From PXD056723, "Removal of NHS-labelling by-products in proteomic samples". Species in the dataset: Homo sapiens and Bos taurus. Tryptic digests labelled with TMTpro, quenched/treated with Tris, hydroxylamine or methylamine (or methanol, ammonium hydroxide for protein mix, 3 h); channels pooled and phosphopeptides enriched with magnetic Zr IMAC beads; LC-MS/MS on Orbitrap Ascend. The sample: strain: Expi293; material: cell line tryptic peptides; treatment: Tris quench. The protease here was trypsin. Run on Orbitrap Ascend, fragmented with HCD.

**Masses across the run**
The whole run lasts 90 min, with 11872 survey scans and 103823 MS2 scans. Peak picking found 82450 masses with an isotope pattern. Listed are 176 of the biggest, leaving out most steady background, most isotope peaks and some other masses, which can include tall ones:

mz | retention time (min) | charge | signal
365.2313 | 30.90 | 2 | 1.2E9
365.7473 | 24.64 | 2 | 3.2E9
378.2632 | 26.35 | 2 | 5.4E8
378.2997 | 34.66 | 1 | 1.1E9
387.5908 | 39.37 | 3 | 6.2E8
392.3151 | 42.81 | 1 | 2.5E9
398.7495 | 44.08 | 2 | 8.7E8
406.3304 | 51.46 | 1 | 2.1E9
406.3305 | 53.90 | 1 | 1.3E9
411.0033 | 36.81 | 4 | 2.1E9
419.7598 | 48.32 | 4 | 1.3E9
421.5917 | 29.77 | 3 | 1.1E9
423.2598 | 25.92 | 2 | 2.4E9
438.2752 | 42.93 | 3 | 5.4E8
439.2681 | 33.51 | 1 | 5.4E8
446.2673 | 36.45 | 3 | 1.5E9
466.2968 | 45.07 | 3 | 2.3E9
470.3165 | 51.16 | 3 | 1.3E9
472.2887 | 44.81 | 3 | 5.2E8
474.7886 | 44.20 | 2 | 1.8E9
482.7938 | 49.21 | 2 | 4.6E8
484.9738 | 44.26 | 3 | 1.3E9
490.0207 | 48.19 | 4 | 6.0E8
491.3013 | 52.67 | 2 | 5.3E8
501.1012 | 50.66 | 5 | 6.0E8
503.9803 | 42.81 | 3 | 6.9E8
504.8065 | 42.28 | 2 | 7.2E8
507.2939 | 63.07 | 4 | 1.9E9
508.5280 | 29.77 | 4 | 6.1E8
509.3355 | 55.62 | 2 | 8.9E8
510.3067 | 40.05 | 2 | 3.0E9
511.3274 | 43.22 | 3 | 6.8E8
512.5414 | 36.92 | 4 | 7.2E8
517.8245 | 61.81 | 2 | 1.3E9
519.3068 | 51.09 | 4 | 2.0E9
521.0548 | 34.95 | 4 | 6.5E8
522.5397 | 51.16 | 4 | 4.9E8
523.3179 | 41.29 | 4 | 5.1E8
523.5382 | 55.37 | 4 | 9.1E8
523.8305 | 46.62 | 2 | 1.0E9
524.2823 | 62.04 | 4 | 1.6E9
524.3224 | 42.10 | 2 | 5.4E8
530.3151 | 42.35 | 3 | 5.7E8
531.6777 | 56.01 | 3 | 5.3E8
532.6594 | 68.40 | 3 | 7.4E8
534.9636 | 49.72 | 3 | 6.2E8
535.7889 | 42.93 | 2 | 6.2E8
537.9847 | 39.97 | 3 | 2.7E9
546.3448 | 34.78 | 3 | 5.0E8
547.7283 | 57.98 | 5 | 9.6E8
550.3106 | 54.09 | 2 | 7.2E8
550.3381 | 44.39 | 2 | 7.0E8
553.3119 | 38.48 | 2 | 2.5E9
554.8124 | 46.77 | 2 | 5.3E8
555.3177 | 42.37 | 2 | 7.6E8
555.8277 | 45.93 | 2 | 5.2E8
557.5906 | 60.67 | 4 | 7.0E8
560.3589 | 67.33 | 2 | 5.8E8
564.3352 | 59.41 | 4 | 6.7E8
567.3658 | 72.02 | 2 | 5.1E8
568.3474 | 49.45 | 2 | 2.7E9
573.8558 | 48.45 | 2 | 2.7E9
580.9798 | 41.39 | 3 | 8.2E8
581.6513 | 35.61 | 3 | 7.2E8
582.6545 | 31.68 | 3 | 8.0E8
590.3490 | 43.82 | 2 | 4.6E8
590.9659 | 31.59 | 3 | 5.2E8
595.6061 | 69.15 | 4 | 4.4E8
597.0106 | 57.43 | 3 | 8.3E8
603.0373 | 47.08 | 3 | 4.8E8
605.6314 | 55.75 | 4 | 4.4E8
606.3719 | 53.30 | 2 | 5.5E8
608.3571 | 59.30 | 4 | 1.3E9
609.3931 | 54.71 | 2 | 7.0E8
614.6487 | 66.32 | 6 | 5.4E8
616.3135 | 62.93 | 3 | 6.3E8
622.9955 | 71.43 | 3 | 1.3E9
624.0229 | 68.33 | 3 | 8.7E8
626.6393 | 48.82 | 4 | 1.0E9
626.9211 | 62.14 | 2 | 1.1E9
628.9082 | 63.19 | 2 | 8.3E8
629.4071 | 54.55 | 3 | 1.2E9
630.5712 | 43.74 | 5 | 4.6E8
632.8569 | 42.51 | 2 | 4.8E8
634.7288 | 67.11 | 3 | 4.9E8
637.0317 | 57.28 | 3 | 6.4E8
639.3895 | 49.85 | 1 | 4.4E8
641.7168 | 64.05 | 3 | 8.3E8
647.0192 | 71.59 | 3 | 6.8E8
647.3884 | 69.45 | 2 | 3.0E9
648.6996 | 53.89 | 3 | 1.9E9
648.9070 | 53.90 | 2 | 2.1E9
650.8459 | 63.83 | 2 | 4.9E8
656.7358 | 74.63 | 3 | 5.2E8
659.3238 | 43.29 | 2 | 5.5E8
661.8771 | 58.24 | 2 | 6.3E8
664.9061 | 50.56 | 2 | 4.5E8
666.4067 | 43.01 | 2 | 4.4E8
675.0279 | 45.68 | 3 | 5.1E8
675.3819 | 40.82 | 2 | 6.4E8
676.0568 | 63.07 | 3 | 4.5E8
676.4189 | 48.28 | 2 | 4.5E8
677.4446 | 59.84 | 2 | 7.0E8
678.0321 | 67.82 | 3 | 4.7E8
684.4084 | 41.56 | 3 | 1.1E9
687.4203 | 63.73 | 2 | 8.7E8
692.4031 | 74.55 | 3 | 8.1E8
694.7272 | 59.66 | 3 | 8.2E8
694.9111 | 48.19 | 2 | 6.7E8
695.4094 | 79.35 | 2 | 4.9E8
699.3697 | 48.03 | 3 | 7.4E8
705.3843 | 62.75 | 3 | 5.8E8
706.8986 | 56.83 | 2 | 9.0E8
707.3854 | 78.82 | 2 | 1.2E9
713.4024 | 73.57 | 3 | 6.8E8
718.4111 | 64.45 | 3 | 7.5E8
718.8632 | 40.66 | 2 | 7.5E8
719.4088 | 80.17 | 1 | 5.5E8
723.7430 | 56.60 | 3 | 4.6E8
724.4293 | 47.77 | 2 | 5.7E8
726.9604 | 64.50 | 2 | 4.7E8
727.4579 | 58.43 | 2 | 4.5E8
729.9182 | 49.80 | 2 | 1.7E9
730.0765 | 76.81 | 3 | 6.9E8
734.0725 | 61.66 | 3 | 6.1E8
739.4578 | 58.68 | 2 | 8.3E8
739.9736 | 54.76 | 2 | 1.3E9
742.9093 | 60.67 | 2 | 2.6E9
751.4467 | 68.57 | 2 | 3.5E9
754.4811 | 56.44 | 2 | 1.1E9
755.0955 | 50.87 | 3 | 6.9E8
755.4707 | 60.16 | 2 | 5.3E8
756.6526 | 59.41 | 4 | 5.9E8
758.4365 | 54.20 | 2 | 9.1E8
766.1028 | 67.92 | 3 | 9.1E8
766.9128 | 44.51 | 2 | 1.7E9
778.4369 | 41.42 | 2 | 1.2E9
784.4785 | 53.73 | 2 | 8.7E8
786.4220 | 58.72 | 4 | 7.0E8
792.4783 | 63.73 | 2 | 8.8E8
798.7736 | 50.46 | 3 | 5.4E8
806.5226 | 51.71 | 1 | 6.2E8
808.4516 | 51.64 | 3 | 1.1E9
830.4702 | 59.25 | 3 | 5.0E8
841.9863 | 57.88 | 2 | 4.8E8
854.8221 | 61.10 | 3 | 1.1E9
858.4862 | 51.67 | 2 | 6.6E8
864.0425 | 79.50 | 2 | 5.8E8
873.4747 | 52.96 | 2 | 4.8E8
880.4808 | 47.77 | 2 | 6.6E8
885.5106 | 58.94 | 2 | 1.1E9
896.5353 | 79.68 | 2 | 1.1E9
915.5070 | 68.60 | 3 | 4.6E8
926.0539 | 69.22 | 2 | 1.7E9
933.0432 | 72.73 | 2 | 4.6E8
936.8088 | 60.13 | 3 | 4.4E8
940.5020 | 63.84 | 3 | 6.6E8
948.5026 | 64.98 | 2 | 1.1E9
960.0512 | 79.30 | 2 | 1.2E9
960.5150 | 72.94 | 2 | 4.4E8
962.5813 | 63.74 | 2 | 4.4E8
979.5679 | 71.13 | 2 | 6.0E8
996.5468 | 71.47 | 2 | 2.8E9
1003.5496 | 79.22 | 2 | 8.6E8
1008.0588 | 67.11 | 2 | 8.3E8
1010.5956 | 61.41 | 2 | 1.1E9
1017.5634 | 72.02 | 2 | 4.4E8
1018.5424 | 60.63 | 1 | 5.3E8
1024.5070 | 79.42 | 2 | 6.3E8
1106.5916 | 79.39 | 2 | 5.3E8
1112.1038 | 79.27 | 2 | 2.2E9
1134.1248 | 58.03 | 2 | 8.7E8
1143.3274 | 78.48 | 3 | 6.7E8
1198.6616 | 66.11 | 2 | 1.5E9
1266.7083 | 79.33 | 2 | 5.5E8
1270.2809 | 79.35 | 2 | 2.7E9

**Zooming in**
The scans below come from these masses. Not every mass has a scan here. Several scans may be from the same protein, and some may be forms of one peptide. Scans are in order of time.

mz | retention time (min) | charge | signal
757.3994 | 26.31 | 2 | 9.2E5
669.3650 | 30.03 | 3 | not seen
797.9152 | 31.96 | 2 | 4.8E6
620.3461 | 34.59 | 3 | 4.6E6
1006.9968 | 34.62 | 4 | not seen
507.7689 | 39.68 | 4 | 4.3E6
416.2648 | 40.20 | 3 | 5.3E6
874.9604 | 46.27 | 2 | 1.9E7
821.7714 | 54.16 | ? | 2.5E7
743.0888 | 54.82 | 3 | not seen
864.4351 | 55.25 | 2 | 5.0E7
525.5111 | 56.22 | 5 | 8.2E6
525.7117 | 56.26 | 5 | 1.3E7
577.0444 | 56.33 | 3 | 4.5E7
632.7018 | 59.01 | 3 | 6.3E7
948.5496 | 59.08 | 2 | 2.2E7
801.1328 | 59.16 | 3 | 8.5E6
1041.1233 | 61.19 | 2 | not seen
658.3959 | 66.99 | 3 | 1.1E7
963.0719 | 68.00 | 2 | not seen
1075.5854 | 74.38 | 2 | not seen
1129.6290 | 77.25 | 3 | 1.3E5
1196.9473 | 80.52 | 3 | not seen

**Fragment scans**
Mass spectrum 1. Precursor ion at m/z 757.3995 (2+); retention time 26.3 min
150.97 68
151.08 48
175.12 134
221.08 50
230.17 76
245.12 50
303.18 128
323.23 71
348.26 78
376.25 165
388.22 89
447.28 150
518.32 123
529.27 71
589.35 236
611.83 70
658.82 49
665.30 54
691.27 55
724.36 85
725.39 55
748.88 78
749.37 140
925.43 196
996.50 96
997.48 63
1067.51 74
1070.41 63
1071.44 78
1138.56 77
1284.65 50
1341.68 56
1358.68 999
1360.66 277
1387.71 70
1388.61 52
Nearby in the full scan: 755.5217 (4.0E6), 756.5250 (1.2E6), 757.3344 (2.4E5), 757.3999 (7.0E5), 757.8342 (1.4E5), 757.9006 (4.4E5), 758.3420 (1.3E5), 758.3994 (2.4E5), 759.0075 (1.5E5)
Identified fragments: 175.12 (y1) | 303.18 (y2) | 529.27 (y4) | 925.43 (y9) | 996.50 (y10) | 1067.51 (y11) | 1138.56 (y12) | 376.25 (b1) | 447.28 (b2) | 518.32 (b3) | 589.35 (b4) | 348.26 (a1) | 748.88 (parent-NH3++)
Top candidate: (+304.21)-AAAAPAGGNPEQR, probability 99%
From: Male-specific lethal 1 homolog (MSL1, Q68DK7)

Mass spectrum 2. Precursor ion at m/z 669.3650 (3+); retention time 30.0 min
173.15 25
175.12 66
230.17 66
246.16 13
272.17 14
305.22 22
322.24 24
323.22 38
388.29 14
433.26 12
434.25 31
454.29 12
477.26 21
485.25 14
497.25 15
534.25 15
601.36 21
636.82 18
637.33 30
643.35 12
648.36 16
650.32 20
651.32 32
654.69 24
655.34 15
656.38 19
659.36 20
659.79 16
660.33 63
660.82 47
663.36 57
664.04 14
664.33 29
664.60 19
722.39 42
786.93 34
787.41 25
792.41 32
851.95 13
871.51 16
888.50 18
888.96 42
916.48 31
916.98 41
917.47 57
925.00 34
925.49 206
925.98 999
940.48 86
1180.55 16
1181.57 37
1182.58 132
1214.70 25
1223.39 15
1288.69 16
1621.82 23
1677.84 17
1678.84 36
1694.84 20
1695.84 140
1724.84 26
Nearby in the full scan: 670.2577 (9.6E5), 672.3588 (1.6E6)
Identified fragments: 175.12 (y1) | 871.51 (y4) | 1214.70 (y9) | 643.35 (y10++) | 722.39 (y12++) | 786.93 (y13++) | 434.25 (b1) | 650.32 (b3) | 792.41 (b5) | 916.48 (b13++) | 663.36 (parent-H2O+++) | 916.98 (b13++ isotope) | 917.47 (b13++ 2nd isotope)
Top candidate: (+304.21)-EESAASGGAAYTK(+304.21)R, probability 90%
From: Thyroid hormone receptor-associated protein 3 (THRAP3, Q9Y2W1)

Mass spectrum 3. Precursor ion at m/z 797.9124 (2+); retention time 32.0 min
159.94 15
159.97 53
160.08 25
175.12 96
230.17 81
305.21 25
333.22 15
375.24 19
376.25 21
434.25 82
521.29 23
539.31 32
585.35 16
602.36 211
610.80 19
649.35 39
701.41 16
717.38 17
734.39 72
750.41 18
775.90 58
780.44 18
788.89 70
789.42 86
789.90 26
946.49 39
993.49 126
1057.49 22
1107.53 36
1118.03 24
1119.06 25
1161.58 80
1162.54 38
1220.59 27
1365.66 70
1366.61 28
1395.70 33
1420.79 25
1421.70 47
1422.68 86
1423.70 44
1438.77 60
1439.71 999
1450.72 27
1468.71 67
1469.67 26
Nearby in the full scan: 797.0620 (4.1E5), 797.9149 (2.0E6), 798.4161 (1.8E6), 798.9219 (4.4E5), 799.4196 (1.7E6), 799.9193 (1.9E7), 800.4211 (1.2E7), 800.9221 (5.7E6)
Identified fragments: 175.12 (y1) | 375.24 (y3) | 602.36 (y5) | 717.38 (y6) | 946.49 (y8) | 1161.58 (y10) | 434.25 (b1) | 521.29 (b2) | 649.35 (b3) | 993.49 (b6) | 1107.53 (b7) | 1220.59 (b8) | 789.42 (parent-NH3++) | 305.21 (whole tag)
Top candidate: (+304.21)-ESQTQDNITVR, probability 99%
From: Regulator of nonsense transcripts 1 (UPF1, Q92900)

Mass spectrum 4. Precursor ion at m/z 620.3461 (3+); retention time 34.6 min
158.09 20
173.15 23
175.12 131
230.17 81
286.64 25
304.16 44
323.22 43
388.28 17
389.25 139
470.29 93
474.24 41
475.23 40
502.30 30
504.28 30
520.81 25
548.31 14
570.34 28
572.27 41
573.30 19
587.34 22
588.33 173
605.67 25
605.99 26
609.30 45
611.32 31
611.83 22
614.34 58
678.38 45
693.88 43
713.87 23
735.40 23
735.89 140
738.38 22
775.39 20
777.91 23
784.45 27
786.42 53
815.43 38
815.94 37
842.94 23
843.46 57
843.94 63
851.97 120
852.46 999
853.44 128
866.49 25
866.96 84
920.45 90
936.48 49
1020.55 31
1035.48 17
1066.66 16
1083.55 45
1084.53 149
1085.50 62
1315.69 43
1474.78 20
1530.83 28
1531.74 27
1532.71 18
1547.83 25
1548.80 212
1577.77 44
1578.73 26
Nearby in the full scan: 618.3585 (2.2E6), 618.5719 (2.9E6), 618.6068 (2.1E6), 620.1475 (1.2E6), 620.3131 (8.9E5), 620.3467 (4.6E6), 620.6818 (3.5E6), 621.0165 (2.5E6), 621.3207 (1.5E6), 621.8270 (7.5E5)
Identified fragments: 175.12 (y1) | 389.25 (y3) | 504.28 (y4) | 920.45 (y8) | 1035.48 (y9) | 470.29 (b3++) | 520.81 (b4++) | 570.34 (b5++) | 678.38 (b7++) | 735.89 (b8++) | 786.42 (b9++) | 842.94 (b10++) | 158.09 (y1-NH3) | 777.91 (b9-NH3++) | 614.34 (parent-H2O+++)
Top candidate: (+304.21)-SK(+304.21)DTVSEDTIR, probability 99%
From: Ribosome-recycling factor, mitochondrial (MRRF, Q96E11)

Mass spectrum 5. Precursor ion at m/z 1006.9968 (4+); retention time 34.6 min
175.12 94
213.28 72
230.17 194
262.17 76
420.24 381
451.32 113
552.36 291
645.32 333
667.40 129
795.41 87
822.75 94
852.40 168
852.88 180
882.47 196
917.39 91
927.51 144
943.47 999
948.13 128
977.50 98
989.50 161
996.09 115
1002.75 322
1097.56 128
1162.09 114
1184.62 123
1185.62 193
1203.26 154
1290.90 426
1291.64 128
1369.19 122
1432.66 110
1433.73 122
Identified fragments: 451.32 (y1) | 552.36 (y2) | 667.40 (y3) | 882.47 (y5) | 1097.56 (y8) | 1184.62 (y9) | 420.24 (b1) | 645.32 (b10++) | 852.40 (b14++) | 1002.75 (parent-NH3++++)
Top candidate: (+304.21)-DSRPSQAAGDNQGDEAK(+304.21)EQTFSGGTSQDTK(+304.21), probability 90%
From: Thyroid hormone receptor-associated protein 3 (THRAP3, Q9Y2W1)

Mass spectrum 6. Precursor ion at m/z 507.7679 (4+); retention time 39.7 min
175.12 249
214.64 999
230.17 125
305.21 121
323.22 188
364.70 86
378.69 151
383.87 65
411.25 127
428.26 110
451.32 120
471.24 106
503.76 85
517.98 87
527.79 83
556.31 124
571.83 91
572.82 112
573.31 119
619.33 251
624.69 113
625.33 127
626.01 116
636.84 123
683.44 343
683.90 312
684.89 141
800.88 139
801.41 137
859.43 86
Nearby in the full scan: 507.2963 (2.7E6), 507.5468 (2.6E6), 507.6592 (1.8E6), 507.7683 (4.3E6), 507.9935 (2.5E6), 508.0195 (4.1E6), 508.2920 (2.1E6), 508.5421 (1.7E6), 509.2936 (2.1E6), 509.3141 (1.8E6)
Identified fragments: 175.12 (y1) | 214.64 (y3++) | 572.82 (y10++) | 636.84 (y11++) | 619.33 (b3) | 378.69 (b4++) | 471.24 (b6++) | 527.79 (b7++) | 411.25 (y3-NH3)
Top candidate: (+304.21)-ANEHQGIGFLNDPRR, probability 99%
From: Regulator of nonsense transcripts 1 (UPF1, Q92900)

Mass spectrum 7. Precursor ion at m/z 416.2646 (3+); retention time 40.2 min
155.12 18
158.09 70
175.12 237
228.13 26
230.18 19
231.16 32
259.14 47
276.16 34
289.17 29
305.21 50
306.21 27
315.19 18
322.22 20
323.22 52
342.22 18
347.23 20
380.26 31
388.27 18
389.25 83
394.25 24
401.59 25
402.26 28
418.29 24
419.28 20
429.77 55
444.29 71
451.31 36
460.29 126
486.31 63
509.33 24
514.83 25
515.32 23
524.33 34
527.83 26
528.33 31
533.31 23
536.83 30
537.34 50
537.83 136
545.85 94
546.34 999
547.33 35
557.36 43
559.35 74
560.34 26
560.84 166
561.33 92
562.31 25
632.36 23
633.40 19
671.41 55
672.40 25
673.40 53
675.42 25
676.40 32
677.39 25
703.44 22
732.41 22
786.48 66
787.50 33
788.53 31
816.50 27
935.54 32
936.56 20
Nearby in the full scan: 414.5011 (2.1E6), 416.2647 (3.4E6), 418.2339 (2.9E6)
Identified fragments: 175.12 (y1) | 276.16 (y2) | 389.25 (y3) | 460.29 (y4) | 559.35 (y5) | 673.40 (y6) | 786.48 (y7) | 231.16 (b1++) | 787.50 (b4) | 394.25 (b4++) | 429.77 (b5++) | 486.31 (b6++) | 536.83 (b7++) | 158.09 (y1-NH3) | 259.14 (y2-NH3) | 671.41 (b3-NH3) | 527.83 (b7-H2O++) | 528.33 (b7-NH3++) | 305.21 (whole tag)
Top candidate: (+304.21)-RLNVALTR, probability 98%
From: Regulator of nonsense transcripts 1 (UPF1, Q92900) (or a close relative)

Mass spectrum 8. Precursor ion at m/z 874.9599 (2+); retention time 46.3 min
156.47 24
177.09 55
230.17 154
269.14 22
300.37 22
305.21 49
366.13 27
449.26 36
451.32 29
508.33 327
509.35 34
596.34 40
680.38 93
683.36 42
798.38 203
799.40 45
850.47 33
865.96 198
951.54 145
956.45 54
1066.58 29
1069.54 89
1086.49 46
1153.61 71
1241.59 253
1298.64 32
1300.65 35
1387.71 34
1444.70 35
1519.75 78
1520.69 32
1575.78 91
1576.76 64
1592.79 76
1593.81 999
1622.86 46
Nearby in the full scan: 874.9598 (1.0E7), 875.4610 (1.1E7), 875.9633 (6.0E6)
Identified fragments: 451.32 (y1) | 508.33 (y2) | 680.38 (y4) | 951.54 (y7) | 1066.58 (y8) | 1153.61 (y9) | 1300.65 (y10) | 1387.71 (y11) | 449.26 (b2) | 596.34 (b3) | 683.36 (b4) | 956.45 (b7) | 1069.54 (b8) | 1241.59 (b10) | 1298.64 (b11) | 865.96 (parent-H2O++) | 305.21 (whole tag)
Top candidate: (+304.21)-GSFSDTGLGDGK(+304.21), probability 99%
From: Thyroid hormone receptor-associated protein 3 (THRAP3, Q9Y2W1)

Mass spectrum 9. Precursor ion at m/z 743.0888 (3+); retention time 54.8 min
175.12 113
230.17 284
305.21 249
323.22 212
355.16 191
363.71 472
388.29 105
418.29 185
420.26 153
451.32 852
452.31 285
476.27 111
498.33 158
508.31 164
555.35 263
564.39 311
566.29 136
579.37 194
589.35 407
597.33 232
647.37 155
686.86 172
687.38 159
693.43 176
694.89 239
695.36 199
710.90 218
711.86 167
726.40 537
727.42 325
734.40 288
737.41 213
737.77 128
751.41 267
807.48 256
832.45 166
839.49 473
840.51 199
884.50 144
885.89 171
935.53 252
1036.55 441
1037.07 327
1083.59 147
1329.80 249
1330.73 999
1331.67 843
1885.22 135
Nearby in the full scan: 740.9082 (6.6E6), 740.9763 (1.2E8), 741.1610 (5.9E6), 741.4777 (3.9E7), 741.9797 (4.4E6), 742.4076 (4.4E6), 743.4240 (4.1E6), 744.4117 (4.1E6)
Identified fragments: 451.32 (y1) | 564.39 (y2) | 693.43 (y3) | 807.48 (y4) | 935.53 (y5) | 694.89 (y9++) | 476.27 (b2) | 363.71 (b4++) | 839.49 (b5) | 420.26 (b5++) | 597.33 (b8++) | 710.90 (b10++) | 832.45 (b12++) | 737.41 (parent-NH3+++) | 355.16 (PEQ internal) | 305.21 (whole tag)
Top candidate: (+304.21)-NGLHLPEQVQNEIK(+304.21), probability 99%
From: Neurolysin, mitochondrial (NLN, Q9BYT8)

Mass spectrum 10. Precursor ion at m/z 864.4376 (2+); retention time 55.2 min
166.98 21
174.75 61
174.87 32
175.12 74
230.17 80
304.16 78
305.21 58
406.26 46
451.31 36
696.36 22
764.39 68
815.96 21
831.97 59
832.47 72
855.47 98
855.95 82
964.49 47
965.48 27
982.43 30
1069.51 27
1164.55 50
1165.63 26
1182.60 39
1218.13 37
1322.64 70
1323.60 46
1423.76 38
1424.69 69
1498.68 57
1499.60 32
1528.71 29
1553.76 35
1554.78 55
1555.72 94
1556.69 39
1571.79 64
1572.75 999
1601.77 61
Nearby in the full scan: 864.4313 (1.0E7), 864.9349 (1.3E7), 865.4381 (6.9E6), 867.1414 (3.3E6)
Identified fragments: 175.12 (y1) | 304.16 (y2) | 964.49 (y8) | 1164.55 (y10) | 1322.64 (y12) | 406.26 (b1) | 764.39 (b5) | 1069.51 (b8) | 1182.60 (b9) | 1424.69 (b11) | 1553.76 (b12) | 305.21 (whole tag)
Top candidate: (+304.21)-TGTAEMSSILEER, probability 99%
From: ATP synthase F(1) complex subunit alpha, mitochondrial (ATP5F1A, P25705)

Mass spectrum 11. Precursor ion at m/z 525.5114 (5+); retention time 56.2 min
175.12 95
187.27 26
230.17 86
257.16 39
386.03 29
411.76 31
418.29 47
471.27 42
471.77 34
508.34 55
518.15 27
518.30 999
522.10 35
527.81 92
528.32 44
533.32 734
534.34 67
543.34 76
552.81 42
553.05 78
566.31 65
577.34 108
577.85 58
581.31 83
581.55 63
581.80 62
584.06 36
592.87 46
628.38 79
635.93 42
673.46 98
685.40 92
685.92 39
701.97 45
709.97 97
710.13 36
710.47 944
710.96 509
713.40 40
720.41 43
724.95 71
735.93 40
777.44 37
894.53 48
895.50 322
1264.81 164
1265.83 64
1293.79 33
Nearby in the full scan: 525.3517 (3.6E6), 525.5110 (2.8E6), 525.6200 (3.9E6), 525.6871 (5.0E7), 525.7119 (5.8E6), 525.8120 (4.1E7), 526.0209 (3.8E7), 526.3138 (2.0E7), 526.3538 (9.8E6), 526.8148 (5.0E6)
Identified fragments: 175.12 (y1) | 543.34 (y6++) | 592.87 (y7++) | 628.38 (y8++) | 685.40 (y9++) | 735.93 (y10++) | 527.81 (b4++) | 577.34 (b5++) | 720.41 (b8++) | 534.34 (y6-H2O++) | 522.10 (parent-NH3^5)
Top candidate: (+304.21)-K(+304.21)MEGVTNAVLHEVK(+304.21)R, probability 90%
From: Alpha-ketoglutarate-dependent dioxygenase FTO (FTO, Q9C0B1)

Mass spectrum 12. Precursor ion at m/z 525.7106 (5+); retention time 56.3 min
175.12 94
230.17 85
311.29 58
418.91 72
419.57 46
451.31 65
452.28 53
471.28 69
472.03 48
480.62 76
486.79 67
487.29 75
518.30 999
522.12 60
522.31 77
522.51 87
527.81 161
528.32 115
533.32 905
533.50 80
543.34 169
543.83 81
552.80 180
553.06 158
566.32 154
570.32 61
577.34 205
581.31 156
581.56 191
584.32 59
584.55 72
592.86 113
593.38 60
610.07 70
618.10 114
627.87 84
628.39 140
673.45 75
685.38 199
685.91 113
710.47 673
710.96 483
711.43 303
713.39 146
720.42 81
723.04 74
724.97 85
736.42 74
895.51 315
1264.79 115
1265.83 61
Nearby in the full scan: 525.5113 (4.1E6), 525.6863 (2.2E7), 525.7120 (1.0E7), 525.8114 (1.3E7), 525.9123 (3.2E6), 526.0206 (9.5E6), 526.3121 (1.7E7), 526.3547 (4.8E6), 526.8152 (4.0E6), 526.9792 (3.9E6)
Against scan 11, this peptide measures about 1.00 Da heavier. Recurring here: that scan's b4++, b5++, y1, y6++, y7++ and y8++. Moved by the same mass, divided by the ion's charge: that scan's y10++ to 736.42.
Identified fragments: 175.12 (y1) | 486.79 (y5++) | 543.34 (y6++) | 592.86 (y7++) | 628.39 (y8++) | 685.91 (y9++) | 736.42 (y10++) | 527.81 (b4++) | 577.34 (b5++) | 627.87 (b6++) | 685.38 (b7++) | 895.51 (b11++) | 522.12 (parent-H2O^5) | 522.31 (parent-NH3^5) | 487.29 (y5++ isotope)
Top candidate: (+304.21)-K(+304.21)MEGVTN(+0.98)AVLHEVK(+304.21)R, probability 95%
From: Alpha-ketoglutarate-dependent dioxygenase FTO (FTO, Q9C0B1)

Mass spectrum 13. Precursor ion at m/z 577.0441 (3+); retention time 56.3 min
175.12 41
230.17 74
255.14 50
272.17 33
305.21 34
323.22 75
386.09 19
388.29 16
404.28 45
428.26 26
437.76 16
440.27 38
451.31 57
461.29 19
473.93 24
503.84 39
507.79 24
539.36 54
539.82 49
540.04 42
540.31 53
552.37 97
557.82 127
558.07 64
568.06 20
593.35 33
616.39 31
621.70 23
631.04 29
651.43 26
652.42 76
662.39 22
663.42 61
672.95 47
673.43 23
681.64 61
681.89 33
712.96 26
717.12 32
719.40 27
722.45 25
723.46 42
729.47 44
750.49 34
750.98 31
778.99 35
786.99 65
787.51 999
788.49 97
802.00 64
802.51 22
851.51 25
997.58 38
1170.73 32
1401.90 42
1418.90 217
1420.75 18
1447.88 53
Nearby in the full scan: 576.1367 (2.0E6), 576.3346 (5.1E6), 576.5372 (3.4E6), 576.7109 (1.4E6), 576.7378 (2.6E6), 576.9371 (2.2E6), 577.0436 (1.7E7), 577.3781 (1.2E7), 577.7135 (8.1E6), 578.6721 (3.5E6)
Identified fragments: 175.12 (y1) | 272.17 (y2) | 652.42 (y6) | 723.46 (y7) | 663.42 (y10++) | 404.28 (b1) | 503.84 (b4++) | 539.36 (b5++) | 616.39 (b7++) | 672.95 (b8++) | 729.47 (b9++) | 255.14 (y2-NH3) | 305.21 (whole tag)
Top candidate: (+304.21)-VGLK(+304.21)APGIIPR, probability 90%
From: ATP synthase F(1) complex subunit alpha, mitochondrial (ATP5F1A, P25705)

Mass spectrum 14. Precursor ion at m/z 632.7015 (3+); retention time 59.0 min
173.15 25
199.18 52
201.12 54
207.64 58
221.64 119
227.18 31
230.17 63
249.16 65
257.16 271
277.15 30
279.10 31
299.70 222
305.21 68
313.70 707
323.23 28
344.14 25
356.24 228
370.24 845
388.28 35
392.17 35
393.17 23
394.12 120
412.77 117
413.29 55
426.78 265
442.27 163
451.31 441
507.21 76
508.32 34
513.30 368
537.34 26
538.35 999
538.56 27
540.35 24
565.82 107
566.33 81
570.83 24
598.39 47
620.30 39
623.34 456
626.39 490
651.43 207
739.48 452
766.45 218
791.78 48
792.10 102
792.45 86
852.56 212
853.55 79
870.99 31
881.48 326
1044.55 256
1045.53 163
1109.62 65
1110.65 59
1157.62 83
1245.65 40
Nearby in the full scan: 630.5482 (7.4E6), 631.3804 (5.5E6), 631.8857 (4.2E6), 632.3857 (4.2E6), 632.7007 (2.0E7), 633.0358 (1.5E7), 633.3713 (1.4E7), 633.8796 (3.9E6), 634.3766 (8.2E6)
Identified fragments: 451.31 (y1) | 538.35 (y2) | 651.43 (y3) | 766.45 (y4) | 881.48 (y5) | 1044.55 (y6) | 1157.62 (y7) | 442.27 (b1) | 221.64 (b1++) | 513.30 (b2) | 257.16 (b2++) | 626.39 (b3) | 313.70 (b3++) | 739.48 (b4) | 370.24 (b4++) | 852.56 (b5) | 426.78 (b5++) | 508.32 (b6++) | 565.82 (b7++) | 623.34 (b8++) | 598.39 (a3) | 201.12 (LS internal) | 279.10 (YD internal) | 344.14 (DDL internal) | 394.12 (YDD internal) | 507.21 (IYDD internal) | 305.21 (whole tag)
Top candidate: (+304.21)-HALIIYDDLSK(+304.21), probability 99%
From: ATP synthase F(1) complex subunit alpha, mitochondrial (ATP5F1A, P25705)

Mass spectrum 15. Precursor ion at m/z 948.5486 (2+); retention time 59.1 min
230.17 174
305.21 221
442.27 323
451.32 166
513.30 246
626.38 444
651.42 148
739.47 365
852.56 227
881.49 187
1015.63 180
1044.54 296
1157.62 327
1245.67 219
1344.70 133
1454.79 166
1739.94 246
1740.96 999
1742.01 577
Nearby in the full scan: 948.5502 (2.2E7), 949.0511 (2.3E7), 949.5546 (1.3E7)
The same neutral mass as scan 14, in a different charge state and at about the same time. Shared peaks include scan 14's b3, b4, b5, y1, y3, y5, y6 and y7.
Identified fragments: 451.32 (y1) | 651.42 (y3) | 881.49 (y5) | 1044.54 (y6) | 1157.62 (y7) | 442.27 (b1) | 513.30 (b2) | 626.38 (b3) | 739.47 (b4) | 852.56 (b5) | 1015.63 (b6) | 1245.67 (b8) | 305.21 (whole tag)
Top candidate: (+304.21)-HALIIYDDLSK(+304.21), probability 99%
From: ATP synthase F(1) complex subunit alpha, mitochondrial (ATP5F1A, P25705)

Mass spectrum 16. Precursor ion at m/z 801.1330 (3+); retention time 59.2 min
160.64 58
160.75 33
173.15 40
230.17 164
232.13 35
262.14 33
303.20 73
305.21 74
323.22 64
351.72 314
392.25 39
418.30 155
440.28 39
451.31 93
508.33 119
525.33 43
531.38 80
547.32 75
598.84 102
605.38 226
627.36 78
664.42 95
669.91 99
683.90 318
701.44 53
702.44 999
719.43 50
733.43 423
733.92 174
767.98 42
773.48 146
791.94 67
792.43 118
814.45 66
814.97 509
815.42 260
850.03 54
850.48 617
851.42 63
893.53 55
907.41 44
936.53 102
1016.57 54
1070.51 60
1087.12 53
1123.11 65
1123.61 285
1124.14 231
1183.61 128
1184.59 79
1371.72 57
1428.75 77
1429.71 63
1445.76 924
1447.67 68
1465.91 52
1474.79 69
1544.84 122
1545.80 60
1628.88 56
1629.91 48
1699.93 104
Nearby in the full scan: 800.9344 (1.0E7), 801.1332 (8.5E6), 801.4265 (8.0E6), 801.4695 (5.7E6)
Identified fragments: 451.31 (y1) | 508.33 (y2) | 605.38 (y3) | 303.20 (y3++) | 702.44 (y4) | 351.72 (y4++) | 773.48 (y5) | 936.53 (y6) | 392.25 (b1) | 598.84 (b5++) | 627.36 (b6++) | 683.90 (b7++) | 733.43 (b8++) | 814.97 (b9++) | 1699.93 (b10) | 850.48 (b10++) | 525.33 (b4-H2O++) | 305.21 (whole tag)
Top candidate: (+304.21)-SGK(+304.21)WEGLVYAPPGK(+304.21), probability 99%
From: Thyroid hormone receptor-associated protein 3 (THRAP3, Q9Y2W1)

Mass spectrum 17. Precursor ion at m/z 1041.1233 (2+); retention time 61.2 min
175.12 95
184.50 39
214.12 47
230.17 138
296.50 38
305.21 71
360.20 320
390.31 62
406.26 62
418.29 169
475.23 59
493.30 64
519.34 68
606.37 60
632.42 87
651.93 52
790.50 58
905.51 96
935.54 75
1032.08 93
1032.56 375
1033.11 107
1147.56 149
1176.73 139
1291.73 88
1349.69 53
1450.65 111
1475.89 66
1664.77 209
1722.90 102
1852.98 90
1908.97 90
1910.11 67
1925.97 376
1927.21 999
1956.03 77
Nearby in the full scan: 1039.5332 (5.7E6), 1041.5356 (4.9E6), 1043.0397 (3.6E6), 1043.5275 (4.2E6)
Identified fragments: 175.12 (y1) | 1176.73 (y7) | 1475.89 (y10) | 406.26 (b1) | 493.30 (b2) | 606.37 (b3) | 790.50 (b5) | 905.51 (b6) | 305.21 (whole tag)
Top candidate: (+304.21)-TSIAIDTIINQK(+304.21)R, probability 90%
From: ATP synthase F(1) complex subunit alpha, mitochondrial (ATP5F1A, P25705)

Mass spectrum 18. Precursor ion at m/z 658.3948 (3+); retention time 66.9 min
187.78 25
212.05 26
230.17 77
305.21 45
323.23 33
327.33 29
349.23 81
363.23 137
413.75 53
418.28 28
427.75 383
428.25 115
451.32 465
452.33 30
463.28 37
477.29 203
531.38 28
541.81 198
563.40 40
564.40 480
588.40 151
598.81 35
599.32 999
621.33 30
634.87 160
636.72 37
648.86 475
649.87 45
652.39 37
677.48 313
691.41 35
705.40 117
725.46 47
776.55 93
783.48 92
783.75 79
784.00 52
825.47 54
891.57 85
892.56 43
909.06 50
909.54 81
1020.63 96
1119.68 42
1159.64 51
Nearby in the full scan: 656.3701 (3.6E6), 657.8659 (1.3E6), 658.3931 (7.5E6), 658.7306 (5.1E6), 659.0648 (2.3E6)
Identified fragments: 451.32 (y1) | 564.40 (y2) | 677.48 (y3) | 776.55 (y4) | 891.57 (y5) | 1119.68 (y7) | 531.38 (b2) | 588.40 (b3) | 725.46 (b4) | 363.23 (b4++) | 427.75 (b5++) | 477.29 (b6++) | 541.81 (b7++) | 599.32 (b8++) | 648.86 (b9++) | 705.40 (b10++) | 652.39 (parent-H2O+++) | 305.21 (whole tag)
Top candidate: (+304.21)-LLGHEVEDVIIK(+304.21), probability 99%
From: Regulator of nonsense transcripts 1 (UPF1, Q92900)

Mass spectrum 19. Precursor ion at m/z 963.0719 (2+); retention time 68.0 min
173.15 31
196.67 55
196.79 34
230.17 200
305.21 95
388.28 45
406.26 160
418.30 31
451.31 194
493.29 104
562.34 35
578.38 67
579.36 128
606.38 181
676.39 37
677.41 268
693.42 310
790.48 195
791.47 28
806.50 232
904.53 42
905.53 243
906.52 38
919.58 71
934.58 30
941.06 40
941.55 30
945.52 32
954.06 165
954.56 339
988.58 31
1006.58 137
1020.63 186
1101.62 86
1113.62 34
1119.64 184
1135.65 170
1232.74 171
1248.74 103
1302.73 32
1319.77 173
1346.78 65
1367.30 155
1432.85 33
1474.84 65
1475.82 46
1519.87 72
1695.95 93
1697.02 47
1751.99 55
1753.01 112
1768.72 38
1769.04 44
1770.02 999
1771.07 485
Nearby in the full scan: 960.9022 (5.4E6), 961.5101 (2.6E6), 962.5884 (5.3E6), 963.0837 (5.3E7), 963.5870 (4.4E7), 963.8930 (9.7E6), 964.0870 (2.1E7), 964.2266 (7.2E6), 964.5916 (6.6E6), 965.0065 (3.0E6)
Relative to scan 17, this peptide measures about 156.10 Da lighter. Shared peaks include scan 17's b1, b2, b3, b5 and b6. Moved by the same mass: scan 17's y7 to 1020.63 (y6 here), y10 to 1319.77 (y9 here).
Identified fragments: 451.31 (y1) | 693.42 (y3) | 806.50 (y4) | 919.58 (y5) | 1020.63 (y6) | 1135.65 (y7) | 1248.74 (y8) | 1319.77 (y9) | 1432.85 (y10) | 1519.87 (y11) | 406.26 (b1) | 493.29 (b2) | 606.38 (b3) | 677.41 (b4) | 790.48 (b5) | 905.53 (b6) | 1006.58 (b7) | 1119.64 (b8) | 1232.74 (b9) | 1346.78 (b10) | 1474.84 (b11) | 562.34 (y2-NH3) | 676.39 (y3-NH3) | 1302.73 (y9-NH3) | 1101.62 (b8-H2O) | 578.38 (a3) | 954.06 (parent-H2O++) | 954.56 (parent-NH3++) | 305.21 (whole tag)
Top candidate: (+304.21)-TSIAIDTIINQK(+304.21), probability 99%
From: ATP synthase F(1) complex subunit alpha, mitochondrial (ATP5F1A, P25705)

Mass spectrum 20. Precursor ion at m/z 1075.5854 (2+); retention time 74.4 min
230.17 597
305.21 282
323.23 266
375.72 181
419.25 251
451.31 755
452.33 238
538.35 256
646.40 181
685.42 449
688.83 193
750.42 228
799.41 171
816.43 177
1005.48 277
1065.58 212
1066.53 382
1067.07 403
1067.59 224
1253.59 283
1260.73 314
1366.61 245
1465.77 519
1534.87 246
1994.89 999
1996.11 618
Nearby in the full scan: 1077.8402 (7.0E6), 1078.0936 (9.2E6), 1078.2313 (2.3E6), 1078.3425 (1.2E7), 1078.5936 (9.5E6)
Identified fragments: 451.31 (y1) | 538.35 (y2) | 685.42 (y3) | 1260.73 (y8) | 419.25 (b1) | 1005.48 (b6) | 1253.59 (b8) | 1465.77 (b10) | 1067.07 (parent-NH3++)
Top candidate: (+304.21)-NLNEDDTFLVFSK(+304.21), probability 90%
From: Neurolysin, mitochondrial (NLN, Q9BYT8)

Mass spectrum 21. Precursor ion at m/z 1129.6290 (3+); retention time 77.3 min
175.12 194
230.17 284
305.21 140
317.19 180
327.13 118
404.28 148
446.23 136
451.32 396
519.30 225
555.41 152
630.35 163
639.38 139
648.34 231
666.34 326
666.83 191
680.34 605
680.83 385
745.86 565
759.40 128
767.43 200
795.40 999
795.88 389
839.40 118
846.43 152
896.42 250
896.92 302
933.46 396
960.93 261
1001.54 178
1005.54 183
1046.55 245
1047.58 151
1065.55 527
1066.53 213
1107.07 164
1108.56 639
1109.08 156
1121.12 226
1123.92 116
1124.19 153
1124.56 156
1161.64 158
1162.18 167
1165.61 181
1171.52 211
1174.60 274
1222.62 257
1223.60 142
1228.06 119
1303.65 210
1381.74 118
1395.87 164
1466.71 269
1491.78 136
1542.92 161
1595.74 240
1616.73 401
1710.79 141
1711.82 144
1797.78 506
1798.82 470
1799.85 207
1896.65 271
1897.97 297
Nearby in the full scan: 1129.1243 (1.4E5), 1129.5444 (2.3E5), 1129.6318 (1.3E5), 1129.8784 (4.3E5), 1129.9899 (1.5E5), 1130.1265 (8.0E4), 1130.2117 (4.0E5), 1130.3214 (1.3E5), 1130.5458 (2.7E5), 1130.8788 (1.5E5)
Identified fragments: 451.32 (y1) | 1395.87 (y7) | 1065.55 (b7) | 305.21 (whole tag)
Top candidate: (+304.21)-GM(+15.99)SLNLEPDNVGVVVFGNDK(+304.21)LIK(+304.21), probability 60%
From: ATP synthase F(1) complex subunit alpha, mitochondrial (ATP5F1A, P25705), if the peptide is right

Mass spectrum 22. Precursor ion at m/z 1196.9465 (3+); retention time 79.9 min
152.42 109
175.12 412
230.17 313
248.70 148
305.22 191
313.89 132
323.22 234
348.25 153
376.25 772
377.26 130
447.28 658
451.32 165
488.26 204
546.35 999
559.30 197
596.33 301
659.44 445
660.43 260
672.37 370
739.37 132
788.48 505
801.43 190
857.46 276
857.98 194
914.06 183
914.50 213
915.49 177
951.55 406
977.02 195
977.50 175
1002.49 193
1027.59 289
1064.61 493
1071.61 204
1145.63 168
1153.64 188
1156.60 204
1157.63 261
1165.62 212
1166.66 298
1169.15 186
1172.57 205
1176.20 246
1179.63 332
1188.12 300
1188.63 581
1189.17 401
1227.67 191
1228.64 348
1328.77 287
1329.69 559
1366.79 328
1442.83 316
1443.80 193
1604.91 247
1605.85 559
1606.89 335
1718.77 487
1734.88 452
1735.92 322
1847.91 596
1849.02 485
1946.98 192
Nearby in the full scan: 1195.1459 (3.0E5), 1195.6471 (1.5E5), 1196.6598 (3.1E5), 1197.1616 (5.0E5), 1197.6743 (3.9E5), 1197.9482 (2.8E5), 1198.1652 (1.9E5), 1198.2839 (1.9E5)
Identified fragments: no ion series assigned
Top candidate: no peptide assigned

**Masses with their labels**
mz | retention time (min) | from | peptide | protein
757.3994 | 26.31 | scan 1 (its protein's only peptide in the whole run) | (+304.21)-AAAAPAGGNPEQR | MSL1 (rests on one peptide)
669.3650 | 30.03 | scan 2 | (+304.21)-EESAASGGAAYTK(+304.21)R | THRAP3
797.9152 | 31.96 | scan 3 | (+304.21)-ESQTQDNITVR | UPF1
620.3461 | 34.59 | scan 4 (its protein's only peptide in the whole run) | (+304.21)-SK(+304.21)DTVSEDTIR | MRRF (rests on one peptide)
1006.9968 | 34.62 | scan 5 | (+304.21)-DSRPSQAAGDNQGDEAK(+304.21)EQTFSGGTSQDTK(+304.21) | THRAP3
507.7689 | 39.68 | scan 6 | (+304.21)-ANEHQGIGFLNDPRR | UPF1
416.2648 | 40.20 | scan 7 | (+304.21)-RLNVALTR | UPF1 (or a close relative)
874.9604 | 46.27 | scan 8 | (+304.21)-GSFSDTGLGDGK(+304.21) | THRAP3
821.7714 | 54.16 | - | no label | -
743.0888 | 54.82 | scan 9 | (+304.21)-NGLHLPEQVQNEIK(+304.21) | NLN
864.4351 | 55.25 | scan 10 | (+304.21)-TGTAEMSSILEER | ATP5F1A
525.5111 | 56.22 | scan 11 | (+304.21)-K(+304.21)MEGVTNAVLHEVK(+304.21)R | FTO
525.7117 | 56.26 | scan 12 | (+304.21)-K(+304.21)MEGVTN(+0.98)AVLHEVK(+304.21)R | FTO
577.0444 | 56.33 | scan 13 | (+304.21)-VGLK(+304.21)APGIIPR | ATP5F1A
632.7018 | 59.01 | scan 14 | (+304.21)-HALIIYDDLSK(+304.21) | ATP5F1A
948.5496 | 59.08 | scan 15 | (+304.21)-HALIIYDDLSK(+304.21) | ATP5F1A
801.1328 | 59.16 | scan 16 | (+304.21)-SGK(+304.21)WEGLVYAPPGK(+304.21) | THRAP3
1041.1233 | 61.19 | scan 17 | (+304.21)-TSIAIDTIINQK(+304.21)R | ATP5F1A
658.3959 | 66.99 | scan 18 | (+304.21)-LLGHEVEDVIIK(+304.21) | UPF1
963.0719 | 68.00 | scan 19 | (+304.21)-TSIAIDTIINQK(+304.21) | ATP5F1A
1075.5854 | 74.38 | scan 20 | (+304.21)-NLNEDDTFLVFSK(+304.21) | NLN
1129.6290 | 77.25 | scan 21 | (+304.21)-GM(+15.99)SLNLEPDNVGVVVFGNDK(+304.21)LIK(+304.21) (uncertain) | ATP5F1A, if the peptide is right
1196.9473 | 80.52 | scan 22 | no label | -

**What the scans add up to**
- Scans 2, 5, 8 and 16: 4 peptides of Thyroid hormone receptor-associated protein 3 (THRAP3, Q9Y2W1). These scans cover residues 186-215, 334-347, 376-387 and 468-481 of its 955 residues.
- Scans 3, 6, 7 and 18: 4 peptides of Regulator of nonsense transcripts 1 (UPF1, Q92900). These scans cover residues 322-332, 456-467 and 855-876 of its 1129 residues. 1 of the peptides could also come from a close relative.
- Scans 9 and 20: 2 peptides of Neurolysin, mitochondrial (NLN, Q9BYT8). These scans cover residues 176-189 and 205-217 of its 704 residues.
- Scans 10, 13, 14, 15, 17 and 19: 5 peptides of ATP synthase F(1) complex subunit alpha, mitochondrial (ATP5F1A, P25705). These scans cover residues 46-58, 172-182, 219-231 and 306-316 of its 553 residues. Scan 21 may belong here too.